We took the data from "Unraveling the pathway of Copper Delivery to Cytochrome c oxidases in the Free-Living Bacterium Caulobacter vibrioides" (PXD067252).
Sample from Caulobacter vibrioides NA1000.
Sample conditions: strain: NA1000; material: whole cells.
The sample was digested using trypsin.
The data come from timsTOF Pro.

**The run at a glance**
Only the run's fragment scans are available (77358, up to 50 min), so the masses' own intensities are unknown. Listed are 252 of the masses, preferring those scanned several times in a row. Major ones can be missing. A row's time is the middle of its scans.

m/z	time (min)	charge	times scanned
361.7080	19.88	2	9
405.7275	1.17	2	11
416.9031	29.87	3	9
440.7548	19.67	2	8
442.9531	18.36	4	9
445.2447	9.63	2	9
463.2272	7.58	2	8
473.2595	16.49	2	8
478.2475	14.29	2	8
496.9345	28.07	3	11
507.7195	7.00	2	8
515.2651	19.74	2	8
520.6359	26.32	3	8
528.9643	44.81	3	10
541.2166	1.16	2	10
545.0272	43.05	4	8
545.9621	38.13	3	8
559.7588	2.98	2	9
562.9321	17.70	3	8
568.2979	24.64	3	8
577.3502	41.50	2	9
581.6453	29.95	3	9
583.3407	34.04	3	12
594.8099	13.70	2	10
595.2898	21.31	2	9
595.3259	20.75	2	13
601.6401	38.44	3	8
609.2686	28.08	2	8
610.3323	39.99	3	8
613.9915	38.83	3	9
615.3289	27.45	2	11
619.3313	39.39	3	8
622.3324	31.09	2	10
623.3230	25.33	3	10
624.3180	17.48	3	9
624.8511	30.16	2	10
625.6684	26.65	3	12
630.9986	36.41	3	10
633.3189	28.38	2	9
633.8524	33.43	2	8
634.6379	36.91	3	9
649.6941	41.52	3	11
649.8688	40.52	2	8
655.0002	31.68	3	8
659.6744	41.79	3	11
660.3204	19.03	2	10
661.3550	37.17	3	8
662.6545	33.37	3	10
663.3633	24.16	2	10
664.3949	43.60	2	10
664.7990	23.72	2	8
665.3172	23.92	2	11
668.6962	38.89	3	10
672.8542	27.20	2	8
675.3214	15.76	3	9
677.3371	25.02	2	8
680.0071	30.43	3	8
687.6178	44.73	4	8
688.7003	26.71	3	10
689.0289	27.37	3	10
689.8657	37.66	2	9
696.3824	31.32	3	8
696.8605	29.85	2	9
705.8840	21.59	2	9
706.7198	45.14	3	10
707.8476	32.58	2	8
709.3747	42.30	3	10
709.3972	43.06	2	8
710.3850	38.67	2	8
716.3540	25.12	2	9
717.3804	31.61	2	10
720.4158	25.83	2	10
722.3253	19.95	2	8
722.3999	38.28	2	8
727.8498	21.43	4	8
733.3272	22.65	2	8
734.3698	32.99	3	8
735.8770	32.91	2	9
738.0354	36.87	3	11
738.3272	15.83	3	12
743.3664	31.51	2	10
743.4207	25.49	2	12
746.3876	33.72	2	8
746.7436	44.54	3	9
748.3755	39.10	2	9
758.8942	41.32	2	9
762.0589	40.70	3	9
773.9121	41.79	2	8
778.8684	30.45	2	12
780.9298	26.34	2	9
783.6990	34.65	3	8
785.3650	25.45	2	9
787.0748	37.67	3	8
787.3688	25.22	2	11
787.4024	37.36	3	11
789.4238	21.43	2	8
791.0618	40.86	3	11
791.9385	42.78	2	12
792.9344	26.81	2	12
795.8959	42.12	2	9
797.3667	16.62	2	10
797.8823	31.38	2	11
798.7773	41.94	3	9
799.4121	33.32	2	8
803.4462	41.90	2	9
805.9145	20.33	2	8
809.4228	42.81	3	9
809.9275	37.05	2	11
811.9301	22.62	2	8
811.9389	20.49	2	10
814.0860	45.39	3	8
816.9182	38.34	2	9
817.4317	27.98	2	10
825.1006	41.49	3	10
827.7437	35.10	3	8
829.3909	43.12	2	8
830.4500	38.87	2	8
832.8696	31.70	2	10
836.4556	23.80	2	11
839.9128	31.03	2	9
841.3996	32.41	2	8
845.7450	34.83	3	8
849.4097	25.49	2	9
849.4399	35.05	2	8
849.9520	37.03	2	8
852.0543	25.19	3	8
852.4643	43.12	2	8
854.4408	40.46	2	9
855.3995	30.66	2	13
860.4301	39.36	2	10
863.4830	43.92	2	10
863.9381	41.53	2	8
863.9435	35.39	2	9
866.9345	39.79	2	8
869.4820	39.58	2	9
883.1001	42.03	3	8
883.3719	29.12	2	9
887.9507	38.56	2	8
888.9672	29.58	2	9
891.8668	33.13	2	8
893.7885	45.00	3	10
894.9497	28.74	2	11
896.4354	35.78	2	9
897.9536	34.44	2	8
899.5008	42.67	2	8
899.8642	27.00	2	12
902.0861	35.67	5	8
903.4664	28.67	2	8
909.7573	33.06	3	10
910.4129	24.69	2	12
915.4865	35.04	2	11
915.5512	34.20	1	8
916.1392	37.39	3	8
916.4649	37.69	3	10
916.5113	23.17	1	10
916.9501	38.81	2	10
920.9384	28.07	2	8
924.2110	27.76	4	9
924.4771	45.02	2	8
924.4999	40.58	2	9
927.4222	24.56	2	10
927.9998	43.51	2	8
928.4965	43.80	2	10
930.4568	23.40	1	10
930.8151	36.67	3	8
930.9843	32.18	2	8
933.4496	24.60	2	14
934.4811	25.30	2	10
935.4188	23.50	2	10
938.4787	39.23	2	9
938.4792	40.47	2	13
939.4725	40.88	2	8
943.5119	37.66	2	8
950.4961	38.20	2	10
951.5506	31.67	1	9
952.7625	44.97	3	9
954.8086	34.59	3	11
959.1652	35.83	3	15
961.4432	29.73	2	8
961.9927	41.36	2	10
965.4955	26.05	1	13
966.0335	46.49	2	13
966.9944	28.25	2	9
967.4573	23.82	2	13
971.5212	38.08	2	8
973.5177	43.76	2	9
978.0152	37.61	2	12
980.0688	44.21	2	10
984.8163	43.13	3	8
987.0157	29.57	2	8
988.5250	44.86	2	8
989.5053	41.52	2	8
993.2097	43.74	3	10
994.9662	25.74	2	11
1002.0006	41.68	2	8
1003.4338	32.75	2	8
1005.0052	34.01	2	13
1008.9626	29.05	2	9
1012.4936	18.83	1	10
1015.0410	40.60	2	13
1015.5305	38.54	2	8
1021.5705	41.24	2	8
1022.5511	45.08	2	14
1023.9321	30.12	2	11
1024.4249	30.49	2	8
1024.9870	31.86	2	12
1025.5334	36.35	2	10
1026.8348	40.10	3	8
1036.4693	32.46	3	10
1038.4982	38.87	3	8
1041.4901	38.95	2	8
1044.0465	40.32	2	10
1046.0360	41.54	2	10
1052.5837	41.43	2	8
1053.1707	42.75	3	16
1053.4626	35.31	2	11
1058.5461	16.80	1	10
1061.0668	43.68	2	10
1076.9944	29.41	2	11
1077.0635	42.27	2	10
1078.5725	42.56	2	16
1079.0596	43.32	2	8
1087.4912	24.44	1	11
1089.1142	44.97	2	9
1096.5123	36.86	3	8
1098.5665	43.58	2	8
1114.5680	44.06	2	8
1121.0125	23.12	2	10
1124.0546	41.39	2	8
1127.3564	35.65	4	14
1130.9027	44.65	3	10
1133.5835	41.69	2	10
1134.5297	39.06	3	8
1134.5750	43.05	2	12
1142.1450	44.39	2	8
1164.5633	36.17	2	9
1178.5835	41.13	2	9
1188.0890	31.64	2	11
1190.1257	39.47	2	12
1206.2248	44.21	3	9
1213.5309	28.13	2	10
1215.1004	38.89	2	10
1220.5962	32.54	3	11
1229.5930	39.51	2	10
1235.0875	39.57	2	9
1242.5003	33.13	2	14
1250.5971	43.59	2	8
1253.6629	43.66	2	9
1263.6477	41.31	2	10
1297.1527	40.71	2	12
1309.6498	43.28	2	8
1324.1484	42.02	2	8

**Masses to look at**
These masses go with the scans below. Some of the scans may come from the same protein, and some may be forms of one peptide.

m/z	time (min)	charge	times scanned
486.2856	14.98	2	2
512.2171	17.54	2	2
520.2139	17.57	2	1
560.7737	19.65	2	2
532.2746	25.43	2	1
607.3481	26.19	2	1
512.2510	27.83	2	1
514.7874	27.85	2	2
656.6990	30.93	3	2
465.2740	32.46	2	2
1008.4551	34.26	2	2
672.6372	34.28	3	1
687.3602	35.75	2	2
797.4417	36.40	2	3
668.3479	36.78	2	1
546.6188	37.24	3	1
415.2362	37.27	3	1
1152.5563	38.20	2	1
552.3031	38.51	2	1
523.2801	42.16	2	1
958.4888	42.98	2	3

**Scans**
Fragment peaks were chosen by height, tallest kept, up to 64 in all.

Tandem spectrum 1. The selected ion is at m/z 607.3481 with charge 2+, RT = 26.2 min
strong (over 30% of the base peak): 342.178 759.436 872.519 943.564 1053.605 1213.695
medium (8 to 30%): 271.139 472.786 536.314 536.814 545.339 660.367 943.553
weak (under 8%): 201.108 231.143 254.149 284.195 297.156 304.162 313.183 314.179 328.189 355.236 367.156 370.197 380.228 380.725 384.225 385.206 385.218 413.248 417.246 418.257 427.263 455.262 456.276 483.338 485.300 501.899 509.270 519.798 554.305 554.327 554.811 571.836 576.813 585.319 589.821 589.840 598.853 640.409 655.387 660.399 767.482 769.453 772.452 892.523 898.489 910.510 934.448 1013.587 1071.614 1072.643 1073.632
Fragment matches: 304.162 is y2; 417.246 is y3; 545.339 is y4; 660.367 is y5; 759.436 is y6; 380.228 is y6 2+; 872.519 is y7; 943.553 is y8; 1071.614 is y9; 536.314 is y9 2+; 571.836 is y10 2+; 271.139 is b3; 342.178 is b4; 455.262 is b5; 554.327 is b6; 1053.605 is y9-H2O; 892.523 is b9-H2O; 1213.695 is precursor; 284.195 is int. AIV; 328.189 is int. IVD; 384.225 is int. AQAI; 536.814 is y9 2+ isotope
Peptide: AAQAIVDKLER
Confidence: 99%
Not ruled out: none found
From: Glycerophosphotransferase-related protein (CCNA_01225, A0A0H3C7F6)

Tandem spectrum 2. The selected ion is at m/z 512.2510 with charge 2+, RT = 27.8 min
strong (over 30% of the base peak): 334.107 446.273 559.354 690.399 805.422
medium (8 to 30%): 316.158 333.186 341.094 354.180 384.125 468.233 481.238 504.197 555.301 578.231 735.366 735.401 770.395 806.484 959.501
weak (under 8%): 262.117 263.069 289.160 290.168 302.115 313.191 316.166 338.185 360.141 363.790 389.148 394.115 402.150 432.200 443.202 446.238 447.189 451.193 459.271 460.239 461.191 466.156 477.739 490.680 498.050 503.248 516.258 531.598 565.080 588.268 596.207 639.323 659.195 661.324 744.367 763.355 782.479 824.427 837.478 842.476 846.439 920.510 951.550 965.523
Fragment matches: 333.186 is y3; 446.273 is y4; 559.354 is y5; 690.399 is y6; 805.422 is y7; 334.107 is b3; 578.231 is b5; 316.158 is y3-NH3; 503.248 is precursor-H2O 2+; 263.069 is int. M(+15.99)D
Peptide: AM(+15.99)DMILTGR
Confidence: 99%
Not ruled out: none found
From: enoyl-CoA hydratase (CCNA_00006, A0A0H3C490)

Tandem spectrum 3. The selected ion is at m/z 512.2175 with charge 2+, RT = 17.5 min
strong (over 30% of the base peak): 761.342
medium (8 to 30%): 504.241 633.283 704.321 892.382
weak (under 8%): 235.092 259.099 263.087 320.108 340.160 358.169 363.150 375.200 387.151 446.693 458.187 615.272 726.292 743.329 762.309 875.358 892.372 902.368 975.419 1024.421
Fragment matches: 375.200 is y3; 504.241 is y4; 633.283 is y5; 704.321 is y6; 761.342 is y7; 892.382 is y8; 446.693 is y8 2+; 263.087 is b2; 320.108 is b3; 358.169 is y3-NH3; 615.272 is y5-H2O; 743.329 is y7-H2O; 875.358 is y8-NH3; 235.092 is a2; 387.151 is int. GAEE
Peptide: MMGAEEAER
Confidence: 99%
Not ruled out: none found
From: enoyl-CoA hydratase (CCNA_00006, A0A0H3C490)

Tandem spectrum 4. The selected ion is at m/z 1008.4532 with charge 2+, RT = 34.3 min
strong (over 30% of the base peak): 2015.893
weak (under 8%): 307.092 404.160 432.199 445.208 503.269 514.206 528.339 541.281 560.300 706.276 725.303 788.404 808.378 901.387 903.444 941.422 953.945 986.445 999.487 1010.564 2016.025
Fragment matches: 432.199 is y3; 560.300 is y4; 788.404 is y6; 903.444 is y7; 901.387 is y16 2+; 941.422 is b9; 2015.893 is precursor
Peptide: TLAGC(+57.02)FGFSGDDVEKPC(+57.02)R
Confidence: 90%
Not ruled out: none found
From: Probable ATP-binding protein YbiT (CCNA_01050, A0A0H3C5C8)

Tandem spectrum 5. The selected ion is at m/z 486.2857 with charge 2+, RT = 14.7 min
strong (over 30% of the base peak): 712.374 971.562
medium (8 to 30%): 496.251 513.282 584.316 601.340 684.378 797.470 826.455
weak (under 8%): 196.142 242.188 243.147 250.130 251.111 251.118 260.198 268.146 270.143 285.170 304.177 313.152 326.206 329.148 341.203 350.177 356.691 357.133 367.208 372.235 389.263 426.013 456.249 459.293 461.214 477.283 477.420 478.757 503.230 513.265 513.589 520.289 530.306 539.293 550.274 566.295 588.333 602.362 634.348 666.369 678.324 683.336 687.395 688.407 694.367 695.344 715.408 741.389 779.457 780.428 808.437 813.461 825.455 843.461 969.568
Fragment matches: 260.198 is y2; 459.293 is y4; 588.333 is y5; 687.395 is y6; 285.170 is b2; 513.282 is b4; 584.316 is b5; 712.374 is b6; 356.691 is b6 2+; 825.455 is b7; 242.188 is y2-H2O; 268.146 is b2-NH3; 367.208 is b3-NH3; 496.251 is b4-NH3; 566.295 is b5-H2O; 694.367 is b6-H2O; 695.344 is b6-NH3; 808.437 is b7-NH3; 684.378 is a6; 477.283 is precursor-H2O 2+; 971.562 is precursor; 329.148 is int. EAQ
Peptide: QRVEAQLK
Confidence: 99%
Not ruled out: none found
From: Phytoene/squalene synthase family protein (CCNA_02066, A0A0H3CB12)

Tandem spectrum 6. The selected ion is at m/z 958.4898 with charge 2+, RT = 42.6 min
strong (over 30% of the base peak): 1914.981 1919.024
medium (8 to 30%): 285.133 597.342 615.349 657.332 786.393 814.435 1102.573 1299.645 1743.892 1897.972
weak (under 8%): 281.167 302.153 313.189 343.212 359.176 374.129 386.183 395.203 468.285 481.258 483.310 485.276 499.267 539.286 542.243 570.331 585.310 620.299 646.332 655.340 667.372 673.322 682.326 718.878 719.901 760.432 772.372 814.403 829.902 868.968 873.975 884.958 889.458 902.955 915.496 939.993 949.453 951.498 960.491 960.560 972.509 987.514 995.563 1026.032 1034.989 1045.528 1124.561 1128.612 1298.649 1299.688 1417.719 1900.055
Fragment matches: 343.212 is y3; 814.435 is y7; 1417.719 is y12; 884.958 is y15 2+; 285.133 is b2; 386.183 is b3; 499.267 is b4; 646.332 is b5; 1102.573 is b9; 481.258 is b4-H2O
Peptide: FHTLFLEDVPC(+57.02)LTPAR
Confidence: 90%
Not ruled out: none found
From: Cell division protein ZapE (zapE, A0A0H3CC45)
Likely interfering peptide: GLPISFPGTTGVPAPMTGGR [z=2] - 468.285 is b5; 615.349 is b6; 786.393 is y8; 1298.649 is y14

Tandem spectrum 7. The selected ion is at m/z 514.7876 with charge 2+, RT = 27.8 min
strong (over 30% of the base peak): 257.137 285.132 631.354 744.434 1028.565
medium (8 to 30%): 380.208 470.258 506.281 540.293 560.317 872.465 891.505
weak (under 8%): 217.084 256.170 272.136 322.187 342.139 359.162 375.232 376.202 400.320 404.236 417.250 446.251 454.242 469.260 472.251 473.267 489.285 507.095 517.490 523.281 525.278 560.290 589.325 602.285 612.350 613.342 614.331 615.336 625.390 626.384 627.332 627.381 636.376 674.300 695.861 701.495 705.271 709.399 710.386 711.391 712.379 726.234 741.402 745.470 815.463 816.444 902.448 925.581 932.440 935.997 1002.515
Fragment matches: 489.285 is y4; 560.317 is y5; 631.354 is y6; 744.434 is y7; 891.505 is y8; 446.251 is y8 2+; 285.132 is b2; 469.260 is b4; 540.293 is b5; 272.136 is y2-NH3; 359.162 is y3-NH3; 472.251 is y4-NH3; 613.342 is y6-H2O; 614.331 is y6-NH3; 380.208 is b3-H2O; 257.137 is a2; 506.281 is precursor-NH3 2+; 1028.565 is precursor
Peptide: HFLAALSNR
Confidence: 99%
Not ruled out: none found
From: Probable ATP-binding protein YbiT (CCNA_01050, A0A0H3C5C8)

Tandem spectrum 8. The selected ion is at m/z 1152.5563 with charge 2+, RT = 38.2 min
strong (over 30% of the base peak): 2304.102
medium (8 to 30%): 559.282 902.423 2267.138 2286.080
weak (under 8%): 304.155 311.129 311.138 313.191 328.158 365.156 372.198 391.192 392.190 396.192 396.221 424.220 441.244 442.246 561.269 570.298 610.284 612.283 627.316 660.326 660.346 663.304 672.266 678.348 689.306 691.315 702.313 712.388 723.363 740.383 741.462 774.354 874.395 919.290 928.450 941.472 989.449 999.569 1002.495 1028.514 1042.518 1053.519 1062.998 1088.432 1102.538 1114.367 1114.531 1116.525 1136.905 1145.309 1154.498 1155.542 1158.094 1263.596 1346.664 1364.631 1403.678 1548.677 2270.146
Fragment matches: 391.192 is y3; 559.282 is y5; 660.326 is y6; 902.423 is y8; 1116.525 is y10; 1263.596 is y11; 1364.631 is y12; 328.158 is b3; 441.244 is b4; 570.298 is b5; 627.316 is b6; 740.383 is b7; 774.354 is y14-NH3 2+; 311.138 is b3-NH3; 424.220 is b4-NH3; 610.284 is b6-NH3; 723.363 is b7-NH3; 2304.102 is precursor
Peptide: QAQIEGIAETFDVQNTPASER
Confidence: 99%
Not ruled out: none found
From: Glycerophosphotransferase-related protein (CCNA_01225, A0A0H3C7F6)

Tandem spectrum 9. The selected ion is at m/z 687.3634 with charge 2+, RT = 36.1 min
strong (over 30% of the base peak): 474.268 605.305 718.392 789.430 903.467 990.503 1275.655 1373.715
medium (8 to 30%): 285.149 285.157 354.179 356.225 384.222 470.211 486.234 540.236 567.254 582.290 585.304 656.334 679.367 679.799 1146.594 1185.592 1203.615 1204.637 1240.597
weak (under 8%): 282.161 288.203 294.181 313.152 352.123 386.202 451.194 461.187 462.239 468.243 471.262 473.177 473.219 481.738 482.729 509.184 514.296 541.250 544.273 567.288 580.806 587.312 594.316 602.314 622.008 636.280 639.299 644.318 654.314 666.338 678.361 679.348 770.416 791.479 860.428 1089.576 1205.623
Fragment matches: 288.203 is y2; 474.268 is y4; 605.305 is y5; 718.392 is y6; 789.430 is y7; 903.467 is y8; 990.503 is y9; 1089.576 is y10; 1146.594 is y11; 1203.615 is y12; 602.314 is y12 2+; 285.157 is b4; 384.222 is b5; 471.262 is b6; 585.304 is b7; 656.334 is b8; 1185.592 is y12-H2O; 567.288 is b7-H2O; 639.299 is b8-NH3; 678.361 is precursor-H2O 2+; 1373.715 is precursor; 386.202 is int. SNAL
Peptide: VAGGVSNALMGEIR
Confidence: 99%
Not ruled out: none found
From: Phytoene/squalene synthase family protein (CCNA_02066, A0A0H3CB12)

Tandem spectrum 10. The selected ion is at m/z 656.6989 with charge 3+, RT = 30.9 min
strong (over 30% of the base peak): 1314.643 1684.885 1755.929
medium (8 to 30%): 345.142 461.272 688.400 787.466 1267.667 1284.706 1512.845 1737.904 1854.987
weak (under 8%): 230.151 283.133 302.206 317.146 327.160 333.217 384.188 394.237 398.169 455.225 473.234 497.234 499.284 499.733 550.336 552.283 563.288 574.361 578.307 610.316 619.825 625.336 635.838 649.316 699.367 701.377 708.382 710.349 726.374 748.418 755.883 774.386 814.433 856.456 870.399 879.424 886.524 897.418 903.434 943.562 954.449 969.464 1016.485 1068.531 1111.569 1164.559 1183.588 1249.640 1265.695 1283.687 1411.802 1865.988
Fragment matches: 333.217 is y3; 461.272 is y5; 574.361 is y6; 688.400 is y7; 787.466 is y8; 394.237 is y8 2+; 886.524 is y9; 943.562 is y10; 1283.687 is y13; 1411.802 is y14; 1512.845 is y15; 814.433 is y16 2+; 1684.885 is y17; 1755.929 is y18; 1854.987 is y19; 1265.695 is y13-H2O; 748.418 is y15-NH3 2+; 1737.904 is y18-H2O; 230.151 is int. TK; 345.142 is int. AGDT; 398.169 is int. PDQG; 497.234 is int. PDQGV
Peptide: LVAGDTKPDQGVVNIGASVK
Confidence: 99%
Not ruled out: none found
From: Probable ATP-binding protein YbiT (CCNA_01050, A0A0H3C5C8)

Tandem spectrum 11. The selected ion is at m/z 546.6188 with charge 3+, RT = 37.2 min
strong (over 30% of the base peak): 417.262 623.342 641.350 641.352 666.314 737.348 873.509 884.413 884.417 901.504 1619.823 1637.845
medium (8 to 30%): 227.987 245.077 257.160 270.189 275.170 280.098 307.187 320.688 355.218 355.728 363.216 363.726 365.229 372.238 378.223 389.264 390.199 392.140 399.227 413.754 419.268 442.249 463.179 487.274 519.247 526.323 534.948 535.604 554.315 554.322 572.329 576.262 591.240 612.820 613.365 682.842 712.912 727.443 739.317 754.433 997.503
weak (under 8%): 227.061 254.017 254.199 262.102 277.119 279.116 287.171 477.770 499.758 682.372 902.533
Fragment matches: 275.170 is y2; 390.199 is y3; 519.247 is y4; 666.314 is y5; 737.348 is y6; 884.413 is y7; 997.503 is y8; 270.189 is b2; 417.262 is b3; 554.322 is b4; 641.352 is b5; 754.433 is b6; 901.504 is b7; 257.160 is y2-H2O; 623.342 is b5-H2O; 442.249 is b7-H2O 2+; 477.770 is b8-H2O 2+; 389.264 is a3; 526.323 is a4; 873.509 is a7; 1637.845 is precursor; 245.077 is int. ED; 277.119 is int. FE
Peptide: RLFHSLFAFEDQK
Confidence: 99%
Not ruled out: none found
From: enoyl-CoA hydratase (CCNA_00006, A0A0H3C490)

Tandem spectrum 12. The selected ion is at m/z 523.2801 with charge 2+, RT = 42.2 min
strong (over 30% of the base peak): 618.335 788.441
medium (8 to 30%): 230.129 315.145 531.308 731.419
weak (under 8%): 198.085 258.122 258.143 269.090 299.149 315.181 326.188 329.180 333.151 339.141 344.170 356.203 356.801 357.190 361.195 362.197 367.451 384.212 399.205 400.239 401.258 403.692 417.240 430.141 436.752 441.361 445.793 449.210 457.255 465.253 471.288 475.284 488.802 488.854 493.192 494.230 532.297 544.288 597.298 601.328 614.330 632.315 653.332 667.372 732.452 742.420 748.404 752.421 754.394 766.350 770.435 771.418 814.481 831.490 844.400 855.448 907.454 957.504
Fragment matches: 361.195 is y2; 531.308 is y4; 618.335 is y5; 731.419 is y6; 788.441 is y7; 258.122 is b2; 315.145 is b3; 344.170 is y2-NH3; 457.255 is y3-NH3; 770.435 is y7-H2O; 771.418 is y7-NH3; 957.504 is y8-NH3; 230.129 is a2; 258.143 is int. GLS; 357.190 is int. WGL
Peptide: AWGLSGLWR
Confidence: 99%
Not ruled out: none found
From: Phytoene/squalene synthase family protein (CCNA_02066, A0A0H3CB12)

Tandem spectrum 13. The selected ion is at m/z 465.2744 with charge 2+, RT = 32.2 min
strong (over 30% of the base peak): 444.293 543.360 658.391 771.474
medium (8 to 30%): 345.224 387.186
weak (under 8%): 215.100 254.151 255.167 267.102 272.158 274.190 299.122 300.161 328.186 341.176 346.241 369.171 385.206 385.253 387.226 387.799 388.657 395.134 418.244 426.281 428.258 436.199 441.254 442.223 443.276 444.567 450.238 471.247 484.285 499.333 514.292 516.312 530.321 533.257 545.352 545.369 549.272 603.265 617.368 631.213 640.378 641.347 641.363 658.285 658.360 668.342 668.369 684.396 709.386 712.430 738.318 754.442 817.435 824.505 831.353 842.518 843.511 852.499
Fragment matches: 274.190 is y2; 345.224 is y3; 444.293 is y4; 543.360 is y5; 658.391 is y6; 771.474 is y7; 842.518 is y8; 272.158 is b3; 387.186 is b4; 426.281 is y4-H2O; 640.378 is y6-H2O; 641.363 is y6-NH3; 754.442 is y7-NH3; 824.505 is y8-H2O; 254.151 is b3-H2O; 369.171 is b4-H2O; 328.186 is int. LDV; 385.206 is int. DVVA
Peptide: SALDVVAVR
Confidence: 99%
Not ruled out: none found
From: Cell division protein ZapE (zapE, A0A0H3CC45)

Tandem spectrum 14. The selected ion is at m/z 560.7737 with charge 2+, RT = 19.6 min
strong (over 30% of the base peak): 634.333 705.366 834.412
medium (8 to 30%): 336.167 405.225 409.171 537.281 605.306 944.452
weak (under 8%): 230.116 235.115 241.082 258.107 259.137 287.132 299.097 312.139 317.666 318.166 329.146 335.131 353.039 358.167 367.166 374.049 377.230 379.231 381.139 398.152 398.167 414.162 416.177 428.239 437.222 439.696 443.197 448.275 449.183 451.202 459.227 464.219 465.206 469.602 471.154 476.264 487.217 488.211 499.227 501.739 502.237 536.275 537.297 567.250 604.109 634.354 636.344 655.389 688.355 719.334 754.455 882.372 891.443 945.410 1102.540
Fragment matches: 230.116 is y3; 367.166 is y4; 537.281 is y6; 634.333 is y7; 317.666 is y7 2+; 705.366 is y8; 834.412 is y9; 287.132 is b3; 416.177 is b4; 487.217 is b5; 891.443 is b9; 944.452 is y10-H2O; 501.739 is y11-NH3 2+; 398.167 is b4-H2O; 567.250 is b6-NH3; 437.222 is b9-H2O 2+; 259.137 is a3; 258.107 is int. QE; 329.146 is int. QEA; 405.225 is int. PGLH
Peptide: TGQEAPGLHPGG
Confidence: 99%
Not ruled out: none found
From: Probable ATP-binding protein YbiT (CCNA_01050, A0A0H3C5C8)

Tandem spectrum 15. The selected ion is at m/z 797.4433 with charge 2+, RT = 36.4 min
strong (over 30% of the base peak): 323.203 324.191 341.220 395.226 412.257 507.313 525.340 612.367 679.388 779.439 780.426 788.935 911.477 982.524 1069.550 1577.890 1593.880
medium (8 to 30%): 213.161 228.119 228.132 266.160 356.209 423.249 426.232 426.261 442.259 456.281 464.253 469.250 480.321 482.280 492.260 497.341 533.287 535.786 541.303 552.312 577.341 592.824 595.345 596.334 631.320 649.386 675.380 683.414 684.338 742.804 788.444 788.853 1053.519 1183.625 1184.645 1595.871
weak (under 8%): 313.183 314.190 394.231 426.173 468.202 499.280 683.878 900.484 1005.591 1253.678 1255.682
Fragment matches: 469.250 is y4; 679.388 is y6; 780.426 is y7; 911.477 is y8; 982.524 is y9; 1069.550 is y10; 1253.678 is y12; 683.878 is y13 2+; 228.132 is b2; 341.220 is b3; 412.257 is b4; 525.340 is b5; 612.367 is b6; 683.414 is b7; 266.160 is y2-H2O; 323.203 is b3-H2O; 324.191 is b3-NH3; 395.226 is b4-NH3; 595.345 is b6-NH3; 788.444 is precursor-H2O 2+; 788.935 is precursor-NH3 2+; 1593.880 is precursor; 213.161 is int. VL; 426.232 is int. TPIN; 533.287 is int. PINAH
Peptide: QVLALSAMTPINAHK
Confidence: 99%
Not ruled out: none found
From: Ring hydroxylating diooxygenase (CCNA_00774, A0A0H3C7S2)

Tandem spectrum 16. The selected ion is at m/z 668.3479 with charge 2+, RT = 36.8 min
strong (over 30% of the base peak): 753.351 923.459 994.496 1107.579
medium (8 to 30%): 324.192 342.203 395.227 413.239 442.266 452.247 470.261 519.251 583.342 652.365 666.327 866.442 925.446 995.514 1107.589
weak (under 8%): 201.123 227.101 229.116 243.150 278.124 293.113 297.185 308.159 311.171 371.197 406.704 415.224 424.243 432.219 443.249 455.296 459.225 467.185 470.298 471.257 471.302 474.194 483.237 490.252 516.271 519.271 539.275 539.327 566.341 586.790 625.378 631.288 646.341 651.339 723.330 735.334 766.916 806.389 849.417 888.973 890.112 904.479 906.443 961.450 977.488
Fragment matches: 432.219 is y3; 519.251 is y4; 666.327 is y5; 753.351 is y6; 866.442 is y7; 923.459 is y8; 994.496 is y9; 1107.579 is y10; 229.116 is b2; 342.203 is b3; 413.239 is b4; 470.261 is b5; 583.342 is b6; 904.479 is b9; 735.334 is y6-H2O; 849.417 is y7-NH3; 324.192 is b3-H2O; 395.227 is b4-H2O; 452.247 is b5-H2O; 652.365 is b7-H2O; 201.123 is a2; 442.266 is a5
Peptide: EVLAGLSFSQER
Confidence: 99%
Not ruled out: none found
From: Probable ATP-binding protein YbiT (CCNA_01050, A0A0H3C5C8)

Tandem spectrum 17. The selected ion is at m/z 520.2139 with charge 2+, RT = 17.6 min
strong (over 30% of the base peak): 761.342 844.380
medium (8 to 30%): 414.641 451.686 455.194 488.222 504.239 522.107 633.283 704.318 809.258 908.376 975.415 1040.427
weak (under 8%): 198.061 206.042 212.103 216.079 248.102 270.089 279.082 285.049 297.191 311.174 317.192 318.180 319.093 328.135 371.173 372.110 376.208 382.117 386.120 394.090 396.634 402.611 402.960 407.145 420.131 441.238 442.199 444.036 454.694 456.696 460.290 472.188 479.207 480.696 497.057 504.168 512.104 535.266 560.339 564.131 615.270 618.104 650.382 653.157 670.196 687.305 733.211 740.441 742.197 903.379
Relative to scan 3, this peptide measures about 15.99 Da heavier. Shared peaks include that scan's y4, y5, y6 and y7. Shifted by that mass, divided by the ion's charge: that scan's b2 to 279.082, y8 to 908.376, y8 2+ to 454.694.
Fragment matches: 504.239 is y4; 633.283 is y5; 704.318 is y6; 761.342 is y7; 908.376 is y8; 454.694 is y8 2+; 279.082 is b2; 407.145 is b4; 615.270 is y5-H2O; 844.380 is y8-CH4SO; 472.188 is b5-CH4SO
Peptide: MM(+15.99)GAEEAER
Confidence: 98%
Not ruled out: none found
From: enoyl-CoA hydratase (CCNA_00006, A0A0H3C490)

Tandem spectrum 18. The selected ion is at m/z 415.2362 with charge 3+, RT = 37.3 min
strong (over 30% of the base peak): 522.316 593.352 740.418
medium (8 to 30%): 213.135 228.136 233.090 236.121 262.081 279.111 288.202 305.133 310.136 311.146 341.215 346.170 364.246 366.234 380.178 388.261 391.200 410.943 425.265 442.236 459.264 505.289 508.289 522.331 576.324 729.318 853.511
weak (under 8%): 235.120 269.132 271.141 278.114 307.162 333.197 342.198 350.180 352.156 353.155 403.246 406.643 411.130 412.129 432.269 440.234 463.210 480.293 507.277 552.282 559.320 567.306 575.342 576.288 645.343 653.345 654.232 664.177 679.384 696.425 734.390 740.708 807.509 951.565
Fragment matches: 288.202 is y2; 425.265 is y3; 213.135 is y3 2+; 522.316 is y4; 593.352 is y5; 740.418 is y6; 853.511 is y7; 278.114 is b2; 391.200 is b3; 505.289 is y4-NH3; 576.324 is y5-NH3; 228.136 is int. NL; 235.120 is int. PH
Peptide: YNLIFAPHIR
Confidence: 99%
Not ruled out: none found
From: Glycerophosphotransferase-related protein (CCNA_01225, A0A0H3C7F6)

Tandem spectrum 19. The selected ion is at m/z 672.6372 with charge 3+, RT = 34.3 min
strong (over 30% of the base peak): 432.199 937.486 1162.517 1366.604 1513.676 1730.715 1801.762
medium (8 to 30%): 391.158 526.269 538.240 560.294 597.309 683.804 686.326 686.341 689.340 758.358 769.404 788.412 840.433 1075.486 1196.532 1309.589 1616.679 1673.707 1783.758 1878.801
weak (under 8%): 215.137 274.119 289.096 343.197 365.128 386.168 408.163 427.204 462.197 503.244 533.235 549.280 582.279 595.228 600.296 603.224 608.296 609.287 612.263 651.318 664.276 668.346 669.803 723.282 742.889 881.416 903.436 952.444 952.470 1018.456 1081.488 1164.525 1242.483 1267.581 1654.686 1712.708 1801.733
The same neutral mass as scan 4, in a different charge state and at about the same time. The peaks in common include scan 4's y3, y4, y6 and y7.
Fragment matches: 432.199 is y3; 560.294 is y4; 689.340 is y5; 788.412 is y6; 903.436 is y7; 1018.456 is y8; 1075.486 is y9; 538.240 is y9 2+; 1162.517 is y10; 1309.589 is y11; 1366.604 is y12; 683.804 is y12 2+; 1513.676 is y13; 1673.707 is y14; 1730.715 is y15; 1801.762 is y16; 215.137 is b2; 343.197 is b4; 1712.708 is y15-H2O; 1783.758 is y16-H2O; 289.096 is int. AGC(+57.02); 365.128 is int. GC(+57.02)F
Peptide: TLAGC(+57.02)FGFSGDDVEKPC(+57.02)R
Confidence: 99%
Not ruled out: none found
From: Probable ATP-binding protein YbiT (CCNA_01050, A0A0H3C5C8)
Likely interfering peptide: FDQAALGVDYPATAAVHDR [z=3] - 391.158 is b3; 427.204 is y3; 462.197 is b4; 526.269 is y4; 533.235 is b5; 597.309 is y5; 668.346 is y6; 840.433 is y8; 937.486 is y9

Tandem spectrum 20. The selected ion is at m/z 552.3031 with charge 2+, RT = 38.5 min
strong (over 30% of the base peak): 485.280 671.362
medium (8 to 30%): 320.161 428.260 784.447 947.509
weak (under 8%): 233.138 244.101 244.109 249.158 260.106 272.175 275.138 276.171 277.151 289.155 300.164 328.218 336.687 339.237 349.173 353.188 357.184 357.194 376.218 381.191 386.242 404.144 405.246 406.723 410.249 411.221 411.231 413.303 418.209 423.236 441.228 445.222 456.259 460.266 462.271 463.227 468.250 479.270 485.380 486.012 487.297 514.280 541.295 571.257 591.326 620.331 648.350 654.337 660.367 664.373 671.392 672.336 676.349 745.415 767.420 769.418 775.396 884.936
Fragment matches: 428.260 is y4; 485.280 is y5; 671.362 is y6; 784.447 is y7; 947.509 is y8; 320.161 is b3; 676.349 is b6; 410.249 is y4-H2O; 411.231 is y4-NH3; 654.337 is y6-NH3; 767.420 is y7-NH3; 648.350 is a6; 244.109 is int. WG; 357.194 is int. LWG
Peptide: GVYLWGPVGR
Confidence: 99%
Not ruled out: none found
From: Cell division protein ZapE (zapE, A0A0H3CC45)

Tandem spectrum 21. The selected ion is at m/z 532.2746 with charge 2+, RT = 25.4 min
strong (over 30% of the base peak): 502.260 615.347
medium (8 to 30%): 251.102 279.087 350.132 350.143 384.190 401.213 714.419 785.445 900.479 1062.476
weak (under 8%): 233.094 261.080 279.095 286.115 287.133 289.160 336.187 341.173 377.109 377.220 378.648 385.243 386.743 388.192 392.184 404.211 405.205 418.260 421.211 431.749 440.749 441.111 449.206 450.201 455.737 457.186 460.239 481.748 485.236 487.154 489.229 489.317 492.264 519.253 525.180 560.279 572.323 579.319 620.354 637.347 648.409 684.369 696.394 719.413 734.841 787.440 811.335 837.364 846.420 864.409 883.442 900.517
Fragment matches: 401.213 is y3; 502.260 is y4; 615.347 is y5; 714.419 is y6; 785.445 is y7; 900.479 is y8; 279.095 is b2; 350.132 is b3; 449.206 is b4; 287.133 is y2-NH3; 384.190 is y3-NH3; 485.236 is y4-NH3; 696.394 is y6-H2O; 883.442 is y8-NH3; 251.102 is a2; 385.243 is int. AVIT
Peptide: YDAVITPER
Confidence: 99%
Not ruled out: none found
From: Glycerophosphotransferase-related protein (CCNA_01225, A0A0H3C7F6)

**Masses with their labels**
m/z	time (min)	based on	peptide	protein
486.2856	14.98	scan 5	QRVEAQLK	Phytoene/squalene synthase family protein (A0A0H3CB12)
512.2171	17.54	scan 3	MMGAEEAER	enoyl-CoA hydratase (A0A0H3C490)
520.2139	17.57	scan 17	MM(+15.99)GAEEAER	enoyl-CoA hydratase (A0A0H3C490)
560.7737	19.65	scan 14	TGQEAPGLHPGG	Probable ATP-binding protein YbiT (A0A0H3C5C8)
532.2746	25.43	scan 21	YDAVITPER	Glycerophosphotransferase-related protein (A0A0H3C7F6)
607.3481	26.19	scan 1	AAQAIVDKLER	Glycerophosphotransferase-related protein (A0A0H3C7F6)
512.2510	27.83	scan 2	AM(+15.99)DMILTGR	enoyl-CoA hydratase (A0A0H3C490)
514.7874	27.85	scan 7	HFLAALSNR	Probable ATP-binding protein YbiT (A0A0H3C5C8)
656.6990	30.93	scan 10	LVAGDTKPDQGVVNIGASVK	Probable ATP-binding protein YbiT (A0A0H3C5C8)
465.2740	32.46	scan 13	SALDVVAVR	zapE
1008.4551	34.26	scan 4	TLAGC(+57.02)FGFSGDDVEKPC(+57.02)R	Probable ATP-binding protein YbiT (A0A0H3C5C8)
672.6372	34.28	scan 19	TLAGC(+57.02)FGFSGDDVEKPC(+57.02)R	Probable ATP-binding protein YbiT (A0A0H3C5C8)
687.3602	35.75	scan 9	VAGGVSNALMGEIR	Phytoene/squalene synthase family protein (A0A0H3CB12)
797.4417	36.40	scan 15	QVLALSAMTPINAHK	Ring hydroxylating diooxygenase (A0A0H3C7S2)
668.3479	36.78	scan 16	EVLAGLSFSQER	Probable ATP-binding protein YbiT (A0A0H3C5C8)
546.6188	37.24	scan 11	RLFHSLFAFEDQK	enoyl-CoA hydratase (A0A0H3C490)
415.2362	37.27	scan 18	YNLIFAPHIR	Glycerophosphotransferase-related protein (A0A0H3C7F6)
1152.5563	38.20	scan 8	QAQIEGIAETFDVQNTPASER	Glycerophosphotransferase-related protein (A0A0H3C7F6)
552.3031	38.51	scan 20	GVYLWGPVGR	zapE
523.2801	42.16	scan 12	AWGLSGLWR	Phytoene/squalene synthase family protein (A0A0H3CB12)
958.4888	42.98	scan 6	FHTLFLEDVPC(+57.02)LTPAR	zapE

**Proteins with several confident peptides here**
- Scans 1, 8, 18 and 21: 4 peptides of Glycerophosphotransferase-related protein (CCNA_01225, A0A0H3C7F6). These scans cover residues 97-105, 225-234 and 342-373 of its 375 residues.
- Scans 2, 3, 11 and 17: 3 peptides of enoyl-CoA hydratase (CCNA_00006, A0A0H3C490). These scans cover residues 160-177 and 233-245 of its 262 residues.
- Scans 4, 7, 10, 14, 16 and 19: 5 peptides of Probable ATP-binding protein YbiT (CCNA_01050, A0A0H3C5C8). These scans cover residues 143-154, 369-388, 424-441, 500-508 and 531-542 of its 542 residues.
- Scans 5, 9 and 12: 3 peptides of Phytoene/squalene synthase family protein (CCNA_02066, A0A0H3CB12). These scans cover residues 47-60, 152-160 and 180-187 of its 237 residues.
- Scans 6, 13 and 20: 3 peptides of Cell division protein ZapE (zapE, A0A0H3CC45). These scans cover residues 58-67, 199-207 and 294-309 of its 372 residues.